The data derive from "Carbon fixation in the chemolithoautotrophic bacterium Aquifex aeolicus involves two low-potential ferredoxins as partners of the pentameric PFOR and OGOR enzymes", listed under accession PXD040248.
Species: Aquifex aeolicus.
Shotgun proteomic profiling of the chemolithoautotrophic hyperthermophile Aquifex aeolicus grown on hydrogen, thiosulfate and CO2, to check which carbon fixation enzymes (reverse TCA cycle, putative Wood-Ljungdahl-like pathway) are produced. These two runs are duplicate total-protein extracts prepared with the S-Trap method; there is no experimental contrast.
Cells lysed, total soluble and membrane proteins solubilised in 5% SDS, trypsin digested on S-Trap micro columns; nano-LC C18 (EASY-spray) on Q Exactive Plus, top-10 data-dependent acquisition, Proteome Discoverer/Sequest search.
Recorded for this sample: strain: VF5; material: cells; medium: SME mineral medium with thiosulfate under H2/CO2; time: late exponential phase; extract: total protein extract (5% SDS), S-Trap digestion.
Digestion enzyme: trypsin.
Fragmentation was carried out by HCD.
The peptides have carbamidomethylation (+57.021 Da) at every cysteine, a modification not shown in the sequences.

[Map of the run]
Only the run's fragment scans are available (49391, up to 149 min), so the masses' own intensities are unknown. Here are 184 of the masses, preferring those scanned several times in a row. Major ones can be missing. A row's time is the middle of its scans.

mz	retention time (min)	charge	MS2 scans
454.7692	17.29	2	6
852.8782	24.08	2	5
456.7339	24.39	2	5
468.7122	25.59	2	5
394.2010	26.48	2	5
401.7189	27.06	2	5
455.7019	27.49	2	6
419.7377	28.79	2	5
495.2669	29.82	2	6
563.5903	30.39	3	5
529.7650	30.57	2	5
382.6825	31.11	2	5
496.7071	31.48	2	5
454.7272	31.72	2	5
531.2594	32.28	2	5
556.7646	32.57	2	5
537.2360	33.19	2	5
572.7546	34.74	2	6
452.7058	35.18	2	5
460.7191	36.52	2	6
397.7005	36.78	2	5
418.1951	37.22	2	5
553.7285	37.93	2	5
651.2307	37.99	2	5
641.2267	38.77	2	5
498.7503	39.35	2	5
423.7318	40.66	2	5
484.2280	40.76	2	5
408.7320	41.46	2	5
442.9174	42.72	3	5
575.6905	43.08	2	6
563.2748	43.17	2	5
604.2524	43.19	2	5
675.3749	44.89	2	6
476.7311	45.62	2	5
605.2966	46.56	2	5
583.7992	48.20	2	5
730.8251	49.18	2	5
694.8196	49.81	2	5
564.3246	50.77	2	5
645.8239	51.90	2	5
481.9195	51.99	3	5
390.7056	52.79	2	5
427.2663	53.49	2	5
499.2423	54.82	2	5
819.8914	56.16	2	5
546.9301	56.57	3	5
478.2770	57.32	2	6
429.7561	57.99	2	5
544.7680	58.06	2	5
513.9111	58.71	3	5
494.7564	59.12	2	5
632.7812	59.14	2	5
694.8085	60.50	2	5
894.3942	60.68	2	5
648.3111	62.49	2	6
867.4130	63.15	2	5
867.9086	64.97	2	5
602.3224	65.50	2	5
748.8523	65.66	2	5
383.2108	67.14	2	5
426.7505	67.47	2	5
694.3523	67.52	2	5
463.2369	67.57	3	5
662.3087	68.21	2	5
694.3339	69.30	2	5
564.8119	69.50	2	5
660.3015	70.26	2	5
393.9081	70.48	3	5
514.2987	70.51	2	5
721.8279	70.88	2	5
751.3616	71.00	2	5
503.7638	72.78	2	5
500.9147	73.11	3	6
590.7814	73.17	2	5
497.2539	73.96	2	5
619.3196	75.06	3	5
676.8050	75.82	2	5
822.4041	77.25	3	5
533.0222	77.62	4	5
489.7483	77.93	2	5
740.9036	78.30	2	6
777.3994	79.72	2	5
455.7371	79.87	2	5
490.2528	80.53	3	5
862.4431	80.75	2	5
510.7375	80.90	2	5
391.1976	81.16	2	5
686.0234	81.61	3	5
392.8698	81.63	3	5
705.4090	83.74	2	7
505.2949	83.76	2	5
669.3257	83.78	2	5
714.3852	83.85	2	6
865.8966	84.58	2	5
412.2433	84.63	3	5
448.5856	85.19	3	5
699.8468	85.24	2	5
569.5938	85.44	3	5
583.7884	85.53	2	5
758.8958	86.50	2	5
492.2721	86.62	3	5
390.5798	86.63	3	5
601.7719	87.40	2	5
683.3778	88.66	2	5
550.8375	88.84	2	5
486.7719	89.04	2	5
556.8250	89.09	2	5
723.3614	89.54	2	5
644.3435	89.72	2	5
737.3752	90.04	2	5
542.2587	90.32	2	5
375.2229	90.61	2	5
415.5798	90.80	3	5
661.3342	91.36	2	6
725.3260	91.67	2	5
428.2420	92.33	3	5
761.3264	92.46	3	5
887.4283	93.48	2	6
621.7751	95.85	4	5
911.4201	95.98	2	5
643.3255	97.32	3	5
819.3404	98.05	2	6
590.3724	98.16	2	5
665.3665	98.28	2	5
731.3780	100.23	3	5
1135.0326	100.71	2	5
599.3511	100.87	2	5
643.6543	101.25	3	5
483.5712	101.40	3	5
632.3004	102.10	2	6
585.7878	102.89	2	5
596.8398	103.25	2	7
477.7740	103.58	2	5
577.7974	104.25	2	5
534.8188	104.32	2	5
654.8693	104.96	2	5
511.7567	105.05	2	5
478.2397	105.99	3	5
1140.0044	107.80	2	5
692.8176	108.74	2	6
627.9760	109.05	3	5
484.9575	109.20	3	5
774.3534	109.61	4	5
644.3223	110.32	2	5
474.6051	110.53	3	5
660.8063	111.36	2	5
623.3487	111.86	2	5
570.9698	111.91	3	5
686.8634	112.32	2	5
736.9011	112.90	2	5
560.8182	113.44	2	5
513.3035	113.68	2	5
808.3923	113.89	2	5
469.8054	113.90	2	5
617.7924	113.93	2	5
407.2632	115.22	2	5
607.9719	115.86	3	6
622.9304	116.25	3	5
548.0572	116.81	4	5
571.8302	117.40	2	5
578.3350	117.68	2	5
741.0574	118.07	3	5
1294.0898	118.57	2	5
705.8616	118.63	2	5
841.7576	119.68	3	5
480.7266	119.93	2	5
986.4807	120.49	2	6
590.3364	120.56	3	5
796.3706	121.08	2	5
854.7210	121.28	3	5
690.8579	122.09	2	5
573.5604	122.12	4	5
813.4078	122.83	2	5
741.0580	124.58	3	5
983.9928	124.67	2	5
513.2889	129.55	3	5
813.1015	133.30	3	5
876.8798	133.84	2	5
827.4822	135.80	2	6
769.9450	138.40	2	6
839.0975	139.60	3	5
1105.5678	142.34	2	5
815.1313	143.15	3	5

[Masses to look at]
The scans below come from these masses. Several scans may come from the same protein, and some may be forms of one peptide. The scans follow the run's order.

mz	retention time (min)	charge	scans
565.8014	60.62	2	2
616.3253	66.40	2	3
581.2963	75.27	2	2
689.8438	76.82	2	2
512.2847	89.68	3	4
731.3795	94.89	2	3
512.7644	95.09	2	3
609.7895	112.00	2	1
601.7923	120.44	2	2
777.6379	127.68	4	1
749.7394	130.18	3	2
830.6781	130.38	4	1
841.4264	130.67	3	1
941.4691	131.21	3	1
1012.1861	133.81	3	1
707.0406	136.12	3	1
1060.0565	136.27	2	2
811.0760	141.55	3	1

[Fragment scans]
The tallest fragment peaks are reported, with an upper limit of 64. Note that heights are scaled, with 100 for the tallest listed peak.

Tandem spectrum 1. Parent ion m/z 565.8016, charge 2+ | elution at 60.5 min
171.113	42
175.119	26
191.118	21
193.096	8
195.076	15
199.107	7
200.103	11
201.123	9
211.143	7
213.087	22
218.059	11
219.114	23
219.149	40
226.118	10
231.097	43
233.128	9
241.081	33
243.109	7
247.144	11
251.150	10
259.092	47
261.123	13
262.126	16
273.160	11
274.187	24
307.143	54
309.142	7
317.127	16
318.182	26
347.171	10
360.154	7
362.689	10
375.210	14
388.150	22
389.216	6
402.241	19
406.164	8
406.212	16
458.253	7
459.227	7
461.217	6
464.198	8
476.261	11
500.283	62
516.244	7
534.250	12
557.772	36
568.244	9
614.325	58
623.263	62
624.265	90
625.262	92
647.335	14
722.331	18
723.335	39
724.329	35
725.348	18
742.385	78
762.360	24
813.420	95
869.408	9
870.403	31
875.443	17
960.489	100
Top hit: AVFAQNPEVR (confident)
Fragment matches: 175.119 = y1 | 274.187 = y2 | 500.283 = y4 | 614.325 = y5 | 742.385 = y6 | 813.420 = y7 | 960.489 = y8 | 171.113 = b2 | 318.182 = b3 | 389.216 = b4 | 362.689 = y6-H2O(2+) | 347.171 = internal FAQ | 461.217 = internal FAQN

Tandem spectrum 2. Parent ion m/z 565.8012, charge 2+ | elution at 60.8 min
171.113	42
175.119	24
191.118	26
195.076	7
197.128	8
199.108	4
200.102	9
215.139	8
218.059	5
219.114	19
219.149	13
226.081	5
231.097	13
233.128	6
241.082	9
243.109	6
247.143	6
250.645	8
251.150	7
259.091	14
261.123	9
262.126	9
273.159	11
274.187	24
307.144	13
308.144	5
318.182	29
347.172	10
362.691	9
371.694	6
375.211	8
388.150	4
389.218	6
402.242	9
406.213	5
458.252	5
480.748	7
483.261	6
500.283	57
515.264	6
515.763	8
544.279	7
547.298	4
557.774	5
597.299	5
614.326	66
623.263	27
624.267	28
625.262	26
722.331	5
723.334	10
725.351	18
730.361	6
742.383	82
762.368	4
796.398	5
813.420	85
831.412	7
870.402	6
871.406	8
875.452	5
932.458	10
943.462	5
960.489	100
Same precursor as scan 1 and at about the same time. Recurring here: that scan's b4, y1, y2, y4, y5, y6, y7 and y8.
Top hit: AVFAQNPEVR (confident)
Fragment matches: 175.119 = y1 | 274.187 = y2 | 500.283 = y4 | 614.326 = y5 | 742.383 = y6 | 371.694 = y6(2+) | 813.420 = y7 | 960.489 = y8 | 480.748 = y8(2+) | 171.113 = b2 | 318.182 = b3 | 389.218 = b4 | 597.299 = y5-NH3 | 725.351 = y6-NH3 | 362.691 = y6-H2O(2+) | 796.398 = y7-NH3 | 943.462 = y8-NH3 | 191.118 = internal FA-CO | 200.102 = internal AQ | 219.114 = internal FA | 219.149 = internal VF-CO | 243.109 = internal QN | 247.143 = internal VF | 347.172 = internal FAQ

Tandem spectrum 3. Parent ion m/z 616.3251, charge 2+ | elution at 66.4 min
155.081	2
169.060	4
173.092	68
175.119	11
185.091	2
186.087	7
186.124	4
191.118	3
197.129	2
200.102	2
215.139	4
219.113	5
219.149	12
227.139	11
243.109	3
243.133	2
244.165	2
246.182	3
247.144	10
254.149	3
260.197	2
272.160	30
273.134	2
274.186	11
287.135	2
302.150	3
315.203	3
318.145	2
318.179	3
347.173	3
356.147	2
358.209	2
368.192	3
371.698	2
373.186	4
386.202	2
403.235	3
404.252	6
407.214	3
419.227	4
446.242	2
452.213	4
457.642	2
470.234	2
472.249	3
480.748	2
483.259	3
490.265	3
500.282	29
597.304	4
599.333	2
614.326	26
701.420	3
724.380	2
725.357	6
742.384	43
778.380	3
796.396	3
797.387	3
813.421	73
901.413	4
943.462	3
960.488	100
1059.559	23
Relative to scan 1, the neutral mass is about 101.05 Da heavier. Shared peaks include scan 1's y1, y2, y4, y5, y6, y7 and y8. Shifted by that mass: scan 1's b2 to 272.160 (b3 here), b3 to 419.227 (b4 here), b4 to 490.265 (b5 here).
Top hit: TAVFAQNPEVR (confident)
Fragment matches: 175.119 = y1 | 274.186 = y2 | 500.282 = y4 | 614.326 = y5 | 742.384 = y6 | 371.698 = y6(2+) | 813.421 = y7 | 407.214 = y7(2+) | 960.488 = y8 | 480.748 = y8(2+) | 1059.559 = y9 | 173.092 = b2 | 272.160 = b3 | 419.227 = b4 | 490.265 = b5 | 386.202 = y3-NH3 | 483.259 = y4-NH3 | 597.304 = y5-NH3 | 724.380 = y6-H2O | 725.357 = y6-NH3 | 796.396 = y7-NH3 | 943.462 = y8-NH3 | 155.081 = b2-H2O | 254.149 = b3-H2O | 244.165 = a3 | 191.118 = internal FA-CO | 200.102 = internal AQ | 219.113 = internal FA | 219.149 = internal VF-CO | 243.109 = internal QN | 247.144 = internal VF | 318.179 = internal AVF | 347.173 = internal FAQ | 446.242 = internal VFAQ

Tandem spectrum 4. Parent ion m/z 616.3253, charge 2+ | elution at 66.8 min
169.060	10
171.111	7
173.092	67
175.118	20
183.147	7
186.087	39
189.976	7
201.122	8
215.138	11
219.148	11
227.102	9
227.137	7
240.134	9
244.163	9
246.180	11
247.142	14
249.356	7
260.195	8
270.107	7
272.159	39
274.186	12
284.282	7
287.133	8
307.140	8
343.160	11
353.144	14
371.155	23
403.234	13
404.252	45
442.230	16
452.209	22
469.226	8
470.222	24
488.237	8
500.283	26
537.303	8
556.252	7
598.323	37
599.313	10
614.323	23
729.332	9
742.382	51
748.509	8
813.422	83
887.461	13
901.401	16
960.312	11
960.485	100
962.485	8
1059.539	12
The same precursor as scan 3 and at about the same time. The peaks in common include that scan's y1, y2, y4, y5, y6, y7, y8 and y9.
Top hit: TAVFAQNPEVR (confident)
Fragment matches: 175.118 = y1 | 274.186 = y2 | 403.234 = y3 | 500.283 = y4 | 614.323 = y5 | 742.382 = y6 | 813.422 = y7 | 960.485 = y8 | 1059.539 = y9 | 173.092 = b2 | 272.159 = b3 | 244.163 = a3 | 171.111 = internal AV | 219.148 = internal VF-CO | 227.102 = internal PE | 247.142 = internal VF

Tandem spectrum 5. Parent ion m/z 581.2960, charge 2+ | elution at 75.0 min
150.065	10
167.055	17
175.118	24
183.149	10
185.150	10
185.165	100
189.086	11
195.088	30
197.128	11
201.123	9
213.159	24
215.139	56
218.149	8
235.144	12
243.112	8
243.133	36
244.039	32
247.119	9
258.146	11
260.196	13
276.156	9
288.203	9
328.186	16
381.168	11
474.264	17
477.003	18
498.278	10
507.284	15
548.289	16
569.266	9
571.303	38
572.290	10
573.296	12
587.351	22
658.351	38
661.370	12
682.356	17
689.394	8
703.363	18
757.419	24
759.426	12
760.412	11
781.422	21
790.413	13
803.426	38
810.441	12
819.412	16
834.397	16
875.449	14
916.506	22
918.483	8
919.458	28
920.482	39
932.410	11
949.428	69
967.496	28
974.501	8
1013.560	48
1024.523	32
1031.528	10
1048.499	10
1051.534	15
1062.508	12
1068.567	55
Top hit: HGWVLSYGSR (fairly confident)
Fragment matches: 175.118 = y1 | 569.266 = y5 | 682.356 = y6 | 781.422 = y7 | 967.496 = y8 | 1024.523 = y9 | 195.088 = b2 | 381.168 = b3 | 572.290 = precursor-H2O(2+)

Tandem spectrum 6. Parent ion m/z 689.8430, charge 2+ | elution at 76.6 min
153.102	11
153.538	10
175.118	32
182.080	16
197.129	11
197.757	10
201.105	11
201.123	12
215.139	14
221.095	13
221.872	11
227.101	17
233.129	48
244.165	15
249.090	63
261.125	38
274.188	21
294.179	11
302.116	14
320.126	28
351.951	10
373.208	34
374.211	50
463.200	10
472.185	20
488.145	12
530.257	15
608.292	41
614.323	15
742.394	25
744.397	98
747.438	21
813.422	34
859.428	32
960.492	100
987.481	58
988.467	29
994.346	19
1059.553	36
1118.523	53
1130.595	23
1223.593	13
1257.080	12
Compared with scan 4, this peptide measures about 147.04 Da heavier. Shared peaks include that scan's y1, y2, y5, y6, y7, y8 and y9. Shifted by that mass: that scan's b2 to 320.126 (b3 here).
Top hit: M[Oxidation]TAVFAQNPEVR (confident)
Fragment matches: 175.118 = y1 | 274.188 = y2 | 614.323 = y5 | 742.394 = y6 | 813.422 = y7 | 960.492 = y8 | 1059.553 = y9 | 1130.595 = y10 | 249.090 = b2 | 320.126 = b3 | 302.116 = b3-H2O | 221.095 = a2

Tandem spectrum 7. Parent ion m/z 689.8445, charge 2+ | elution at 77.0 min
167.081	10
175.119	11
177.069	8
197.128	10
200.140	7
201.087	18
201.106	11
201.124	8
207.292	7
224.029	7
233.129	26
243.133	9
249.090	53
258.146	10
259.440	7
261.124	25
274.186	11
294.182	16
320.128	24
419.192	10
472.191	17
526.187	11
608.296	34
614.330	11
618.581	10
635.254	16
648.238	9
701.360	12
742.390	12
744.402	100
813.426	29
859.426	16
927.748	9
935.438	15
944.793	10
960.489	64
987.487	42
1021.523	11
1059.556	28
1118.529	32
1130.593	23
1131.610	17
The same precursor as scan 6 and at about the same time. Shared peaks include scan 6's y1, y2, y5, y6, y7, y8, y9 and y10.
Top hit: M[Oxidation]TAVFAQNPEVR (confident)
Fragment matches: 175.119 = y1 | 274.186 = y2 | 614.330 = y5 | 742.390 = y6 | 813.426 = y7 | 960.489 = y8 | 1059.556 = y9 | 1130.593 = y10 | 249.090 = b2 | 320.128 = b3 | 419.192 = b4 | 701.360 = b7-CH4SO

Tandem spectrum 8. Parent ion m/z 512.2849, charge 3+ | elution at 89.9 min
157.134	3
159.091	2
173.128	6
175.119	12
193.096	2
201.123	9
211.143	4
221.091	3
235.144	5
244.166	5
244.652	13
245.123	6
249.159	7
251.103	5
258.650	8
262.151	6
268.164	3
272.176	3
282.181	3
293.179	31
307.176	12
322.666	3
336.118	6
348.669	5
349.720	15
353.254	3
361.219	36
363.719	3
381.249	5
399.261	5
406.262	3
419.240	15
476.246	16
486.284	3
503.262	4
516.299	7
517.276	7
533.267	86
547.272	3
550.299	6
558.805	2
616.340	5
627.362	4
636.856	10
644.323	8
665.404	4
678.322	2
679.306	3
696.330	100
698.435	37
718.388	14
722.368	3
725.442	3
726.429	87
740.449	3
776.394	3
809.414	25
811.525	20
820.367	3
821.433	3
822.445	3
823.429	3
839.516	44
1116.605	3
Top hit: VYRPPIIYGDVSR (confident)
Fragment matches: 175.119 = y1 | 262.151 = y2 | 361.219 = y3 | 476.246 = y4 | 533.267 = y5 | 696.330 = y6 | 348.669 = y6(2+) | 809.414 = y7 | 1116.605 = y10 | 558.805 = y10(2+) | 636.856 = y11(2+) | 718.388 = y12(2+) | 419.240 = b3 | 258.650 = b4(2+) | 307.176 = b5(2+) | 726.429 = b6 | 363.719 = b6(2+) | 839.516 = b7 | 245.123 = y2-NH3 | 678.322 = y6-H2O | 679.306 = y6-NH3 | 235.144 = a2 | 698.435 = a6 | 193.096 = internal YG-CO | 211.143 = internal PI | 221.091 = internal YG | 336.118 = internal YGD

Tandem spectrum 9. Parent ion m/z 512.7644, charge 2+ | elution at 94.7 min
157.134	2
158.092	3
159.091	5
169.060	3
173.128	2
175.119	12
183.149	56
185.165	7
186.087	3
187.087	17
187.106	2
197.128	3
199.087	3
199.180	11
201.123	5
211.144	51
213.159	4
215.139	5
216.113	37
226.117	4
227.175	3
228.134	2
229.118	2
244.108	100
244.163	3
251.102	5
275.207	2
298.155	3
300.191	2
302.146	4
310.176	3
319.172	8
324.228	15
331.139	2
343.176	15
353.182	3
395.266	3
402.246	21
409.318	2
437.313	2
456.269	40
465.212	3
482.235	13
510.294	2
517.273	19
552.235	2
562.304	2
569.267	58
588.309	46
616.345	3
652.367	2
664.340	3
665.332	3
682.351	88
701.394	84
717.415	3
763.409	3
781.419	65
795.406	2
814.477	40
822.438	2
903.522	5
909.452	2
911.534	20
Against scan 5, this peptide measures about 137.06 Da lighter. The peaks in common include that scan's y1, y5, y6 and y7. Shifted by that mass: scan 5's b3 to 244.108 (b2 here).
Top hit: GWVLSYGSR (confident)
Fragment matches: 175.119 = y1 | 319.172 = y3 | 482.235 = y4 | 569.267 = y5 | 682.351 = y6 | 781.419 = y7 | 244.108 = b2 | 343.176 = b3 | 158.092 = y1-NH3 | 302.146 = y3-NH3 | 465.212 = y4-NH3 | 552.235 = y5-NH3 | 664.340 = y6-H2O | 763.409 = y7-H2O | 216.113 = a2 | 173.128 = internal LS-CO | 185.165 = internal VL-CO | 201.123 = internal LS | 213.159 = internal VL | 251.102 = internal SY | 300.191 = internal VLS | 159.091 = imm W

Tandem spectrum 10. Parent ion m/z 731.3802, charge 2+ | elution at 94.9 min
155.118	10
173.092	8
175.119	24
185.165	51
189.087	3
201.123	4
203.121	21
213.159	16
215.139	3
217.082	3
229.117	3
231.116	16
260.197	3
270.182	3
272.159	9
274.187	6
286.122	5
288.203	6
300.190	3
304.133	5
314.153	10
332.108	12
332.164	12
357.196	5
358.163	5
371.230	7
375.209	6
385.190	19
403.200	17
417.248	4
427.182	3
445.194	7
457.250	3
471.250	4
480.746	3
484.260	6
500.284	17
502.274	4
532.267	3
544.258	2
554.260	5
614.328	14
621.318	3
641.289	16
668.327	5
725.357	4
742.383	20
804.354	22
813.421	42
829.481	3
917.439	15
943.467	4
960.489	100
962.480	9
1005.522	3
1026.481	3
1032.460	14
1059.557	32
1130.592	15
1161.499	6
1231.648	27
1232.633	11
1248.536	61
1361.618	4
Relative to scan 4, the neutral mass is about 230.11 Da heavier. Recurring here: that scan's y1, y2, y4, y5, y6, y7, y8 and y9. Shifted by that mass: that scan's b2 to 403.200 (b4 here), b3 to 502.274 (b5 here).
Top hit: VMTAVFAQNPEVR (confident)
Fragment matches: 175.119 = y1 | 274.187 = y2 | 500.284 = y4 | 614.328 = y5 | 742.383 = y6 | 813.421 = y7 | 960.489 = y8 | 480.746 = y8(2+) | 1059.557 = y9 | 1130.592 = y10 | 1231.648 = y11 | 231.116 = b2 | 332.164 = b3 | 403.200 = b4 | 502.274 = b5 | 962.480 = b9 | 725.357 = y6-NH3 | 943.467 = y8-NH3 | 314.153 = b3-H2O | 385.190 = b4-H2O | 484.260 = b5-H2O | 203.121 = a2 | 173.092 = internal TA | 201.123 = internal EV-CO | 229.117 = internal EV | 272.159 = internal TAV | 286.122 = internal MTA-H2O | 304.133 = internal MTA
Likely co-fragmented peptide: VISEDLYSTYDR/2 at m/z 730.85, with 213.159 = b2 | 300.190 = b3 | 544.258 = b5 | 554.260 = y4 | 641.289 = y5 | 804.354 = y6 | 917.439 = y7 | 1032.460 = y8 | 1161.499 = y9 | 1248.536 = y10 | 1361.618 = y11

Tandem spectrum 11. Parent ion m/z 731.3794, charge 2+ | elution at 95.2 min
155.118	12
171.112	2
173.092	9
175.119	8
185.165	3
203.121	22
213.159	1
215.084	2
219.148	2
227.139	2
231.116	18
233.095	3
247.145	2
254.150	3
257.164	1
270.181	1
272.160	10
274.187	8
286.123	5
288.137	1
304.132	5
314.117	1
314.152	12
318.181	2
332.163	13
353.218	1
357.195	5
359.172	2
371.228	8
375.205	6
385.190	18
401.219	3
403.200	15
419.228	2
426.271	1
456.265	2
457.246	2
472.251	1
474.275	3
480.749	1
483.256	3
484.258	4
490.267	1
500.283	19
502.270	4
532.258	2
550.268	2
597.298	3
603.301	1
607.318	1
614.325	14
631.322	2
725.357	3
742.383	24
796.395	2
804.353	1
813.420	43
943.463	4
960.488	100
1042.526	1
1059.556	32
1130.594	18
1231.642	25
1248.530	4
The same precursor as scan 10 and at about the same time. Recurring here: scan 10's y5, y6, y7, y8, y8(2+), y9, y10 and y11.
Top hit: VMTAVFAQNPEVR (confident)
Fragment matches: 175.119 = y1 | 274.187 = y2 | 500.283 = y4 | 614.325 = y5 | 742.383 = y6 | 813.420 = y7 | 960.488 = y8 | 480.749 = y8(2+) | 1059.556 = y9 | 1130.594 = y10 | 1231.642 = y11 | 231.116 = b2 | 332.163 = b3 | 403.200 = b4 | 502.270 = b5 | 483.256 = y4-NH3 | 597.298 = y5-NH3 | 725.357 = y6-NH3 | 796.395 = y7-NH3 | 943.463 = y8-NH3 | 1042.526 = y9-NH3 | 607.318 = y11-H2O(2+) | 314.152 = b3-H2O | 385.190 = b4-H2O | 484.258 = b5-H2O | 631.322 = b6-H2O | 203.121 = a2 | 375.205 = a4 | 474.275 = a5 | 171.112 = internal AV | 173.092 = internal TA | 215.084 = internal MT-H2O | 219.148 = internal VF-CO | 233.095 = internal MT | 247.145 = internal VF | 254.150 = internal TAV-H2O | 272.160 = internal TAV | 286.123 = internal MTA-H2O | 304.132 = internal MTA | 318.181 = internal AVF | 419.228 = internal TAVF

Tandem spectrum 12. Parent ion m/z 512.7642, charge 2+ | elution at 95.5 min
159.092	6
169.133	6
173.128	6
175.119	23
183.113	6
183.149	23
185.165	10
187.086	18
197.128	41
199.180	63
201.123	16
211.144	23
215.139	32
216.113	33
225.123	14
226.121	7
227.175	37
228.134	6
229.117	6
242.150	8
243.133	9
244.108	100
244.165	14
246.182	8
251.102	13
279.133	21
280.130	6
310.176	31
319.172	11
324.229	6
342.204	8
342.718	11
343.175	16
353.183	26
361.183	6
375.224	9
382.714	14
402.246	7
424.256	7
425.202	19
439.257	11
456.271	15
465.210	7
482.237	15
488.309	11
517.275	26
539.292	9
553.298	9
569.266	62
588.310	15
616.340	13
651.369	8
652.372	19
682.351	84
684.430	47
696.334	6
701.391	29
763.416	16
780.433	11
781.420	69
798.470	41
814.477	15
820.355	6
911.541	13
The same precursor as scan 9. Recurring here: that scan's b2, b3, y1, y3, y4, y5, y6 and y7.
Top hit: GWVLSYGSR (confident)
Fragment matches: 175.119 = y1 | 319.172 = y3 | 482.237 = y4 | 569.266 = y5 | 682.351 = y6 | 781.420 = y7 | 244.108 = b2 | 343.175 = b3 | 465.210 = y4-NH3 | 763.416 = y7-H2O | 216.113 = a2 | 159.092 = imm W

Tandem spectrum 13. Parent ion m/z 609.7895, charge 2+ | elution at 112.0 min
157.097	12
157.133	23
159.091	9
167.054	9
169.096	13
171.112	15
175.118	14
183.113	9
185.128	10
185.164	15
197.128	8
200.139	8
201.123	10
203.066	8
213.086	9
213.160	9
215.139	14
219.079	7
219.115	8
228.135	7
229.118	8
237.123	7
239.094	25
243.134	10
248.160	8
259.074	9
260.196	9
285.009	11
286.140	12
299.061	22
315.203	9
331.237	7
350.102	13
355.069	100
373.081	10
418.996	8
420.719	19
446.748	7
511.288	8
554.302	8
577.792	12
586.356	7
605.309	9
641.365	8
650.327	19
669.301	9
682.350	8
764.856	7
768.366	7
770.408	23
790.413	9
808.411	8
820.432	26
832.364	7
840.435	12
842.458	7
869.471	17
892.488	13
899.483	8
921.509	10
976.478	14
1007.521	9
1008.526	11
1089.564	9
Top hit: SDM[Oxidation]VEYFAIK (fairly confident)
Fragment matches: 260.196 = y2 | 331.237 = y3 | 641.365 = y5 | 770.408 = y6 | 869.471 = y7 | 203.066 = b2 | 350.102 = b3 | 577.792 = precursor-CH4SO(2+)

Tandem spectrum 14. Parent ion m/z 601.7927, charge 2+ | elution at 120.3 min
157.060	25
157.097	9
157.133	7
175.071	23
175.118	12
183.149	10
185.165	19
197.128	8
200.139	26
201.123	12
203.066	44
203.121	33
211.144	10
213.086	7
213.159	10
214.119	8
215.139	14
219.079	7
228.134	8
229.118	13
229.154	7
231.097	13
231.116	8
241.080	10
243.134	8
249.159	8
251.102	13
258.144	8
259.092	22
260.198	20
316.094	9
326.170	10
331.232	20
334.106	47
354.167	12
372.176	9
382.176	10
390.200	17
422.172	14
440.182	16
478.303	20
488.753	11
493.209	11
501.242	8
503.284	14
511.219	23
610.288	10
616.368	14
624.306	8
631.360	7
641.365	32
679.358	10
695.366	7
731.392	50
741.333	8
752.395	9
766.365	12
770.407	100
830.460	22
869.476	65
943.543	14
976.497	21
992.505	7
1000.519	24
Relative to scan 13, this peptide measures about 15.99 Da lighter. Shared peaks include that scan's b2, y2, y3, y5, y6 and y7. Moved by the same mass: scan 13's b3 to 334.106.
Top hit: SDMVEYFAIK (confident)
Fragment matches: 260.198 = y2 | 331.232 = y3 | 478.303 = y4 | 641.365 = y5 | 770.407 = y6 | 869.476 = y7 | 1000.519 = y8 | 203.066 = b2 | 334.106 = b3 | 752.395 = y6-H2O | 316.094 = b3-H2O | 175.071 = a2 | 382.176 = internal YFA | 422.172 = internal EYF-H2O | 440.182 = internal EYF | 511.219 = internal EYFA

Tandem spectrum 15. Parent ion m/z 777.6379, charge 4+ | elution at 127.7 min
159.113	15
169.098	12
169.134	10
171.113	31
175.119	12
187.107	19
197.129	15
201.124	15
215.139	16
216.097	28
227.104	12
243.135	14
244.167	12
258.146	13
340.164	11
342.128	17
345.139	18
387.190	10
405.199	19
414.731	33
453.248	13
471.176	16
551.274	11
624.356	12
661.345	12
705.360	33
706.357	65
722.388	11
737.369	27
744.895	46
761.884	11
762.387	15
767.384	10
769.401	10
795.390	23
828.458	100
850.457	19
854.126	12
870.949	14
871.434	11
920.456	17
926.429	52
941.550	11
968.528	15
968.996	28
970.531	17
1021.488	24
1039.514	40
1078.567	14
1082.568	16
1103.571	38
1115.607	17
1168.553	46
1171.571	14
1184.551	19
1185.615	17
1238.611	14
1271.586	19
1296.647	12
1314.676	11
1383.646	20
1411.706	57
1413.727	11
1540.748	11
Top hit: VSNSCPLYHLPVTVEPEDELPEGLKER (fairly confident)
Fragment matches: 175.119 = y1 | 828.458 = y7 | 414.731 = y7(2+) | 941.550 = y8 | 1185.615 = y10 | 1314.676 = y11 | 1411.706 = y12 | 706.357 = y12(2+) | 1540.748 = y13 | 870.949 = y15(2+) | 920.456 = y16(2+) | 968.996 = y17(2+) | 854.126 = y22(3+) | 187.107 = b2 | 1171.571 = b10 | 1296.647 = y11-H2O | 761.884 = y13-H2O(2+) | 169.098 = b2-H2O | 159.113 = a2 | 342.128 = internal PED | 471.176 = internal EPED | 624.356 = internal PLYHL | 762.387 = y13-H2O(2+) iso1

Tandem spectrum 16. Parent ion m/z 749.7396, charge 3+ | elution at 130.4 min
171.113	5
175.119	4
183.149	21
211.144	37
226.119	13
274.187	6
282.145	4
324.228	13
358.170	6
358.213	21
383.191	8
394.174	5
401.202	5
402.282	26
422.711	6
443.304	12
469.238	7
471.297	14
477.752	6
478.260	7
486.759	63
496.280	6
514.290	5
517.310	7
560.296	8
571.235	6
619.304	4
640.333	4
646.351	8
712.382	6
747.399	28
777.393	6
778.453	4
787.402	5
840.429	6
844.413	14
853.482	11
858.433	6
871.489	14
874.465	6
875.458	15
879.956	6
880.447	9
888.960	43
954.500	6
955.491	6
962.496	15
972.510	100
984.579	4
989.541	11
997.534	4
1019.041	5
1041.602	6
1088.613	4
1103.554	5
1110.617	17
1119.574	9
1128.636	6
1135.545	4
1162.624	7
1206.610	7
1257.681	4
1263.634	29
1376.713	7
Top hit: LPLFPTTTIGSFPQTEDVRK (confident)
Fragment matches: 402.282 = y3 | 517.310 = y4 | 646.351 = y5 | 747.399 = y6 | 875.458 = y7 | 972.510 = y8 | 486.759 = y8(2+) | 1119.574 = y9 | 560.296 = y9(2+) | 1206.610 = y10 | 1263.634 = y11 | 1376.713 = y12 | 840.429 = y15(2+) | 888.960 = y16(2+) | 962.496 = y17(2+) | 1019.041 = y18(2+) | 211.144 = b2 | 324.228 = b3 | 471.297 = b4 | 871.489 = b8 | 984.579 = b9 | 1041.602 = b10 | 1128.636 = b11 | 858.433 = y7-NH3 | 954.500 = y8-H2O | 955.491 = y8-NH3 | 477.752 = y8-H2O(2+) | 879.956 = y16-H2O(2+) | 880.447 = y16-NH3(2+) | 853.482 = b8-H2O | 1110.617 = b11-H2O | 1257.681 = b12-H2O | 183.149 = a2 | 443.304 = a4 | 171.113 = internal IG | 226.119 = internal PQ | 358.213 = internal PLF | 401.202 = internal PTTT | 514.290 = internal PTTTI | 571.235 = internal PQTED

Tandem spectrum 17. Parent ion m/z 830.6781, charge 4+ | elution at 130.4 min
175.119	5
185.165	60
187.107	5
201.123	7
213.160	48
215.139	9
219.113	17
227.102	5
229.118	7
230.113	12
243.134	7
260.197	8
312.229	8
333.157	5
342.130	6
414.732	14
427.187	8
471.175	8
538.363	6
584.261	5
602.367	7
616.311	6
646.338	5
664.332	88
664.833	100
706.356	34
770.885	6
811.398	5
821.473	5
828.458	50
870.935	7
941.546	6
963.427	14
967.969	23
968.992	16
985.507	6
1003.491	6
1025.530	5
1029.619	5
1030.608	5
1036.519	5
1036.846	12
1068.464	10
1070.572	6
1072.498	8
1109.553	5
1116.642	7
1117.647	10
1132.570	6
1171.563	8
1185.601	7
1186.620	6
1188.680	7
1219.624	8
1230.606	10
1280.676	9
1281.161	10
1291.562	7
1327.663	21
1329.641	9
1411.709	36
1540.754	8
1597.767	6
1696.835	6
Relative to scan 15, this peptide measures about 212.16 Da heavier. Recurring here: scan 15's y7(2+), y8, y10, y12, y12(2+), y13, y15(2+) and y17(2+).
Top hit: LVVSNSCPLYHLPVTVEPEDELPEGLKER (confident)
Fragment matches: 175.119 = y1 | 602.367 = y5 | 828.458 = y7 | 414.732 = y7(2+) | 941.546 = y8 | 1070.572 = y9 | 1185.601 = y10 | 1411.709 = y12 | 706.356 = y12(2+) | 1540.754 = y13 | 770.885 = y13(2+) | 870.935 = y15(2+) | 968.992 = y17(2+) | 646.338 = y17(3+) | 1025.530 = y18(2+) | 1280.676 = y22(2+) | 1003.491 = y26(3+) | 1036.519 = y27(3+) | 213.160 = b2 | 312.229 = b3 | 811.398 = y14-H2O(2+) | 185.165 = a2 | 187.107 = internal VS | 201.123 = internal VT | 215.139 = internal EL-CO | 227.102 = internal EP | 229.118 = internal VE | 243.134 = internal EL | 342.130 = internal PED | 471.175 = internal EPED | 1036.846 = y27(3+) iso1

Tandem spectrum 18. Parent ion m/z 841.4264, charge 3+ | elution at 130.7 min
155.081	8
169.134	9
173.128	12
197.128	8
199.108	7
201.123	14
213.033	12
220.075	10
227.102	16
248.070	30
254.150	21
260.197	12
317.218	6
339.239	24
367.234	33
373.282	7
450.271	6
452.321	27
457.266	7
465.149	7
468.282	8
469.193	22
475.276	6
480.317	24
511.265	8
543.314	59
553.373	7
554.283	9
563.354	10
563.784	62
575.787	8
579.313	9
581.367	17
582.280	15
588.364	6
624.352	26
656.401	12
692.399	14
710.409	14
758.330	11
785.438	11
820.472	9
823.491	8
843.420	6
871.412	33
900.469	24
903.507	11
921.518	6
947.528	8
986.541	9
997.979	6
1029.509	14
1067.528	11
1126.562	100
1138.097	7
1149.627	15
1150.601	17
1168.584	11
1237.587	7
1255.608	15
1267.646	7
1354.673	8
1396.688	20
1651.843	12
Top hit: SCPLYHLPVTVEPEDELPEGLK (fairly confident)
Fragment matches: 260.197 = y2 | 317.218 = y3 | 543.314 = y5 | 656.401 = y6 | 785.438 = y7 | 900.469 = y8 | 1029.509 = y9 | 1126.562 = y10 | 563.784 = y10(2+) | 1255.608 = y11 | 1354.673 = y12 | 1651.843 = y15 | 1138.097 = y20(2+) | 248.070 = b2 | 758.330 = b6 | 871.412 = b7 | 1067.528 = b9 | 1168.584 = b10 | 1267.646 = b11 | 1396.688 = b12 | 1237.587 = y11-H2O | 575.787 = b10-H2O(2+) | 220.075 = a2 | 843.420 = a7 | 169.134 = internal PV-CO | 173.128 = internal VT-CO | 197.128 = internal PV | 199.108 = internal EP-CO | 201.123 = internal VT | 227.102 = internal EP | 511.265 = internal PLYH | 624.352 = internal PLYHL

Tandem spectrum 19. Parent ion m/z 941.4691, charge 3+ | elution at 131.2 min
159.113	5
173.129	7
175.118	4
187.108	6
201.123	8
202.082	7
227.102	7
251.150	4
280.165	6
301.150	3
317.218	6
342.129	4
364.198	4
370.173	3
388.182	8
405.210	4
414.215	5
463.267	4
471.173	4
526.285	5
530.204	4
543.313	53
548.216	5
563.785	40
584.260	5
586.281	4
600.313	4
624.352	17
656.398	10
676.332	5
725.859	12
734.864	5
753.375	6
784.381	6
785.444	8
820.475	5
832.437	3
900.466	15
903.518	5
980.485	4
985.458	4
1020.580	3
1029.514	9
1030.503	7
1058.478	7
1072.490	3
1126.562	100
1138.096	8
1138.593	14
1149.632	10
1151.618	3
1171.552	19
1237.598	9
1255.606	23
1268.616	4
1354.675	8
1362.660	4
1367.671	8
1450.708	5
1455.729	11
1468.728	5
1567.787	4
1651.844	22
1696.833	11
Compared with scan 15, the neutral mass is about 285.14 Da lighter. The peaks in common include scan 15's b2 and b10. Shifted by that mass, divided by the ion's charge: that scan's y7 to 543.313 (y5 here), y8 to 656.398 (y6 here), y10 to 900.466 (y8 here), y12 to 1126.562 (y10 here), y12(2+) to 563.785 (y10(2+) here).
Top hit: VSNSCPLYHLPVTVEPEDELPEGLK (confident)
Fragment matches: 317.218 = y3 | 159.113 = y3(2+) | 543.313 = y5 | 656.398 = y6 | 785.444 = y7 | 900.466 = y8 | 1029.514 = y9 | 1126.562 = y10 | 563.785 = y10(2+) | 1255.606 = y11 | 1354.675 = y12 | 1455.729 = y13 | 1651.844 = y15 | 1138.096 = y20(2+) | 187.108 = b2 | 301.150 = b3 | 388.182 = b4 | 548.216 = b5 | 1058.478 = b9 | 1171.552 = b10 | 586.281 = b10(2+) | 1268.616 = b11 | 1367.671 = b12 | 1468.728 = b13 | 734.864 = b13(2+) | 1567.787 = b14 | 1696.833 = b15 | 526.285 = y5-NH3 | 1237.598 = y11-H2O | 370.173 = b4-H2O | 530.204 = b5-H2O | 1450.708 = b13-H2O | 725.859 = b13-H2O(2+) | 173.129 = internal VT-CO | 201.123 = internal VT | 202.082 = internal SN | 227.102 = internal EP | 251.150 = internal HL | 342.129 = internal PED | 414.215 = internal LYH | 471.173 = internal EPED | 584.260 = internal PEDEL | 624.352 = internal PLYHL | 1138.593 = y20(2+) iso1

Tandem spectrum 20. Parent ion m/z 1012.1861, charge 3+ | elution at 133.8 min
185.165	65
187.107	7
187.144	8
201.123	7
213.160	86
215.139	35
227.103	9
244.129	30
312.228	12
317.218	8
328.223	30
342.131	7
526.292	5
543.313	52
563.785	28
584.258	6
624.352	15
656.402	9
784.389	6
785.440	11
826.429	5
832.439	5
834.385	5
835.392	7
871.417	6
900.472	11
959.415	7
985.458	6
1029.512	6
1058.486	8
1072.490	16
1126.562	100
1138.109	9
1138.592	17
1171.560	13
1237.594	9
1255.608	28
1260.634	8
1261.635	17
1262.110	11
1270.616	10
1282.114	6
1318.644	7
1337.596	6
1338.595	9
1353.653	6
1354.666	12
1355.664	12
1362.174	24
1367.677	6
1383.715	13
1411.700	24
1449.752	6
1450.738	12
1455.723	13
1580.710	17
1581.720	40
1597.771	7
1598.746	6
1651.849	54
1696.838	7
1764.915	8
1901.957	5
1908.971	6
Against scan 19, this peptide measures about 212.15 Da heavier. The peaks in common include that scan's y9, y10, y10(2+), y11, y12, y13, y15 and y20(2+). Moved by the same mass: that scan's b9 to 1270.616 (b11 here), b10 to 1383.715 (b12 here), b15 to 1908.971 (b17 here).
Top hit: LVVSNSCPLYHLPVTVEPEDELPEGLK (confident)
Fragment matches: 317.218 = y3 | 543.313 = y5 | 656.402 = y6 | 785.440 = y7 | 900.472 = y8 | 1029.512 = y9 | 1126.562 = y10 | 563.785 = y10(2+) | 1255.608 = y11 | 1354.666 = y12 | 1455.723 = y13 | 1651.849 = y15 | 826.429 = y15(2+) | 1764.915 = y16 | 1901.957 = y17 | 1138.109 = y20(2+) | 1261.635 = y22(2+) | 1318.644 = y23(2+) | 1362.174 = y24(2+) | 1411.700 = y25(2+) | 213.160 = b2 | 312.228 = b3 | 1270.616 = b11 | 1383.715 = b12 | 1908.971 = b17 | 526.292 = y5-NH3 | 1237.594 = y11-H2O | 1353.653 = y24-NH3(2+) | 832.439 = b15-NH3(2+) | 185.165 = a2 | 187.107 = internal VS | 201.123 = internal VT | 227.103 = internal EP | 342.131 = internal PED | 584.258 = internal PEDEL | 624.352 = internal PLYHL | 1355.664 = y12 iso1

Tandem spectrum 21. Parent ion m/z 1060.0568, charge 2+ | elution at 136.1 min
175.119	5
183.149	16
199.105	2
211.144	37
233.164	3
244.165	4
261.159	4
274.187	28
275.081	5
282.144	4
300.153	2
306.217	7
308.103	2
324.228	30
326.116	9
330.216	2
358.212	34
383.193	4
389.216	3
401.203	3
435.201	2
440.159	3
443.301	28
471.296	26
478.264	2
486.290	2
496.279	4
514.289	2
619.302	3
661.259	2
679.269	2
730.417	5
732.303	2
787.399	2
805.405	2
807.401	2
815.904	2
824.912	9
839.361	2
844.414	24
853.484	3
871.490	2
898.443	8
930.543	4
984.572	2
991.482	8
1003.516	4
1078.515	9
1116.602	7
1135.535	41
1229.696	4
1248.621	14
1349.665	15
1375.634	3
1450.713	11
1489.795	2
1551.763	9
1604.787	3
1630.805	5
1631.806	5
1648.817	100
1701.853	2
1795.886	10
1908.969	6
Relative to scan 16, this peptide measures about 128.10 Da lighter. Recurring here: that scan's b2, b3, b4, b8 and b9. Shifted by that mass: scan 16's y3 to 274.187 (y2 here), y4 to 389.216 (y3 here), y6 to 619.302 (y5 here), y8 to 844.414 (y7 here), y9 to 991.482 (y8 here).
Top hit: LPLFPTTTIGSFPQTEDVR (confident)
Fragment matches: 175.119 = y1 | 274.187 = y2 | 389.216 = y3 | 619.302 = y5 | 844.414 = y7 | 991.482 = y8 | 1078.515 = y9 | 1135.535 = y10 | 1248.621 = y11 | 1349.665 = y12 | 1450.713 = y13 | 1551.763 = y14 | 1648.817 = y15 | 824.912 = y15(2+) | 1795.886 = y16 | 898.443 = y16(2+) | 1908.969 = y17 | 1003.516 = y18(2+) | 211.144 = b2 | 324.228 = b3 | 471.296 = b4 | 871.490 = b8 | 984.572 = b9 | 1630.805 = y15-H2O | 815.904 = y15-H2O(2+) | 306.217 = b3-H2O | 853.484 = b8-H2O | 183.149 = a2 | 443.301 = a4 | 199.105 = internal PT | 233.164 = internal LF-CO | 261.159 = internal LF | 282.144 = internal PTT-H2O | 300.153 = internal PTT | 358.212 = internal PLF | 401.203 = internal PTTT | 514.289 = internal PTTTI | 1631.806 = y15-H2O iso1

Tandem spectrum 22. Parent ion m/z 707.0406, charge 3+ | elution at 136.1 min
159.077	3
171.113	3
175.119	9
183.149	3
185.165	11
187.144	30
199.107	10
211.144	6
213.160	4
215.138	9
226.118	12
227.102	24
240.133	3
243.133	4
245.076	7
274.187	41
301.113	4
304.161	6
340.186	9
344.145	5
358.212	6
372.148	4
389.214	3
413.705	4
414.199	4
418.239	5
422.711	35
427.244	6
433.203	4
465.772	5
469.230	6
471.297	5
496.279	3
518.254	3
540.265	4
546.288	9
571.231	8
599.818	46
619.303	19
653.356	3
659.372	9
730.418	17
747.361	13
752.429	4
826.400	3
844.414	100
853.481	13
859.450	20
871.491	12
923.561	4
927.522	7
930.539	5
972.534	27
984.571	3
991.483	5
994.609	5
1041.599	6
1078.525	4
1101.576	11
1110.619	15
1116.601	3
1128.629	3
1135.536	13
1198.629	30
Same neutral mass as scan 21, at another charge and at about the same time. Shared peaks include scan 21's y1, y2, y3, y5, y7, y8, y9 and y10.
Top hit: LPLFPTTTIGSFPQTEDVR (confident)
Fragment matches: 175.119 = y1 | 274.187 = y2 | 389.214 = y3 | 518.254 = y4 | 619.303 = y5 | 747.361 = y6 | 844.414 = y7 | 422.711 = y7(2+) | 991.483 = y8 | 1078.525 = y9 | 1135.536 = y10 | 211.144 = b2 | 471.297 = b4 | 871.491 = b8 | 984.571 = b9 | 1041.599 = b10 | 1128.629 = b11 | 826.400 = y7-H2O | 413.705 = y7-H2O(2+) | 414.199 = y7-NH3(2+) | 752.429 = b7-H2O | 853.481 = b8-H2O | 1110.619 = b11-H2O | 183.149 = a2 | 171.113 = internal IG | 187.144 = internal TI-CO | 199.107 = internal PT | 215.138 = internal TI | 226.118 = internal PQ | 245.076 = internal ED | 344.145 = internal EDV | 358.212 = internal PLF | 571.231 = internal PQTED

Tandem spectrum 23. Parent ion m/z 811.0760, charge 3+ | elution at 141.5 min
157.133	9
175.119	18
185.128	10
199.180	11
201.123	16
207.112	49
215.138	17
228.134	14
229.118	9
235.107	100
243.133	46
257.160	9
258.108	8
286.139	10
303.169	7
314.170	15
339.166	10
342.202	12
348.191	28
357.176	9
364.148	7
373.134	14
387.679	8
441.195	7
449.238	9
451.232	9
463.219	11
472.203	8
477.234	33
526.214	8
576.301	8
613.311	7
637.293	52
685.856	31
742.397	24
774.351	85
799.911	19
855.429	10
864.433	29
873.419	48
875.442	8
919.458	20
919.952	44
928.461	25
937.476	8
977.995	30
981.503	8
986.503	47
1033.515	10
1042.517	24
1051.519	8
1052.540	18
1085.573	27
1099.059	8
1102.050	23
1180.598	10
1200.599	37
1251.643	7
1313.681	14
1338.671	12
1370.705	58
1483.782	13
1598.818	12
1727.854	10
Top hit: YAIEVQEDIGLDVLVHGEFER (confident)
Fragment matches: 175.119 = y1 | 451.232 = y3 | 637.293 = y5 | 774.351 = y6 | 387.679 = y6(2+) | 873.419 = y7 | 986.503 = y8 | 1085.573 = y9 | 1200.599 = y10 | 1313.681 = y11 | 1370.705 = y12 | 685.856 = y12(2+) | 1483.782 = y13 | 742.397 = y13(2+) | 1598.818 = y14 | 799.911 = y14(2+) | 1727.854 = y15 | 864.433 = y15(2+) | 928.461 = y16(2+) | 977.995 = y17(2+) | 1042.517 = y18(2+) | 1099.059 = y19(2+) | 235.107 = b2 | 348.191 = b3 | 477.234 = b4 | 576.301 = b5 | 855.429 = y15-H2O(2+) | 919.458 = y16-H2O(2+) | 919.952 = y16-NH3(2+) | 1033.515 = y18-H2O(2+) | 207.112 = a2 | 449.238 = a4 | 157.133 = internal AI-CO | 185.128 = internal AI | 201.123 = internal EV-CO | 215.138 = internal IE-CO | 228.134 = internal VQ | 229.118 = internal EV | 243.133 = internal IE | 258.108 = internal QE | 286.139 = internal DIG | 314.170 = internal AIE | 339.166 = internal EVQ-H2O | 342.202 = internal IEV | 357.176 = internal EVQ | 373.134 = internal QED | 472.203 = internal VQED
Likely co-fragmented peptide: GGGISAQAEAIMYGVAK/2 at m/z 811.92, with 981.503 = y9 | 1052.540 = y10 | 1180.598 = y11 | 1251.643 = y12 | 1338.671 = y13

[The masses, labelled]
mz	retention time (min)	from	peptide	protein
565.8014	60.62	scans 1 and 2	AVFAQNPEVR	metE
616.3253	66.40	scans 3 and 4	TAVFAQNPEVR	metE
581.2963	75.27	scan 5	HGWVLSYGSR	metE
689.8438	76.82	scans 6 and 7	M[Oxidation]TAVFAQNPEVR	metE
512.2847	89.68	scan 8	VYRPPIIYGDVSR	metE
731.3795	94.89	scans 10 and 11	VMTAVFAQNPEVR	metE
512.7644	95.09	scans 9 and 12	GWVLSYGSR	metE
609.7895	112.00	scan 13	SDM[Oxidation]VEYFAIK	metE
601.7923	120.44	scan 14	SDMVEYFAIK	metE
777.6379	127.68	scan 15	VSNSCPLYHLPVTVEPEDELPEGLKER	metE
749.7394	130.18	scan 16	LPLFPTTTIGSFPQTEDVRK	metE
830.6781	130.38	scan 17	LVVSNSCPLYHLPVTVEPEDELPEGLKER	metE
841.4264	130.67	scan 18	SCPLYHLPVTVEPEDELPEGLK	metE
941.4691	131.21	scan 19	VSNSCPLYHLPVTVEPEDELPEGLK	metE
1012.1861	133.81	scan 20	LVVSNSCPLYHLPVTVEPEDELPEGLK	metE
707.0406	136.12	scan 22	LPLFPTTTIGSFPQTEDVR	metE
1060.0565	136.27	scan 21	LPLFPTTTIGSFPQTEDVR	metE
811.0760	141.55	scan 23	YAIEVQEDIGLDVLVHGEFER	metE

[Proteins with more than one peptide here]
- Scans 1, 2, 3, 4, 5, 6, 7, 8, 9, 10, 11, 12, 13, 14, 15, 16, 17, 18, 19, 20, 21, 22 and 23: 16 peptides of 5-methyltetrahydropteroyltriglutamate--homocysteine methyltransferase (metE, O67606). These scans cover residues 322-350, 384-396, 426-445, 470-500 and 509-531 of its 761 residues.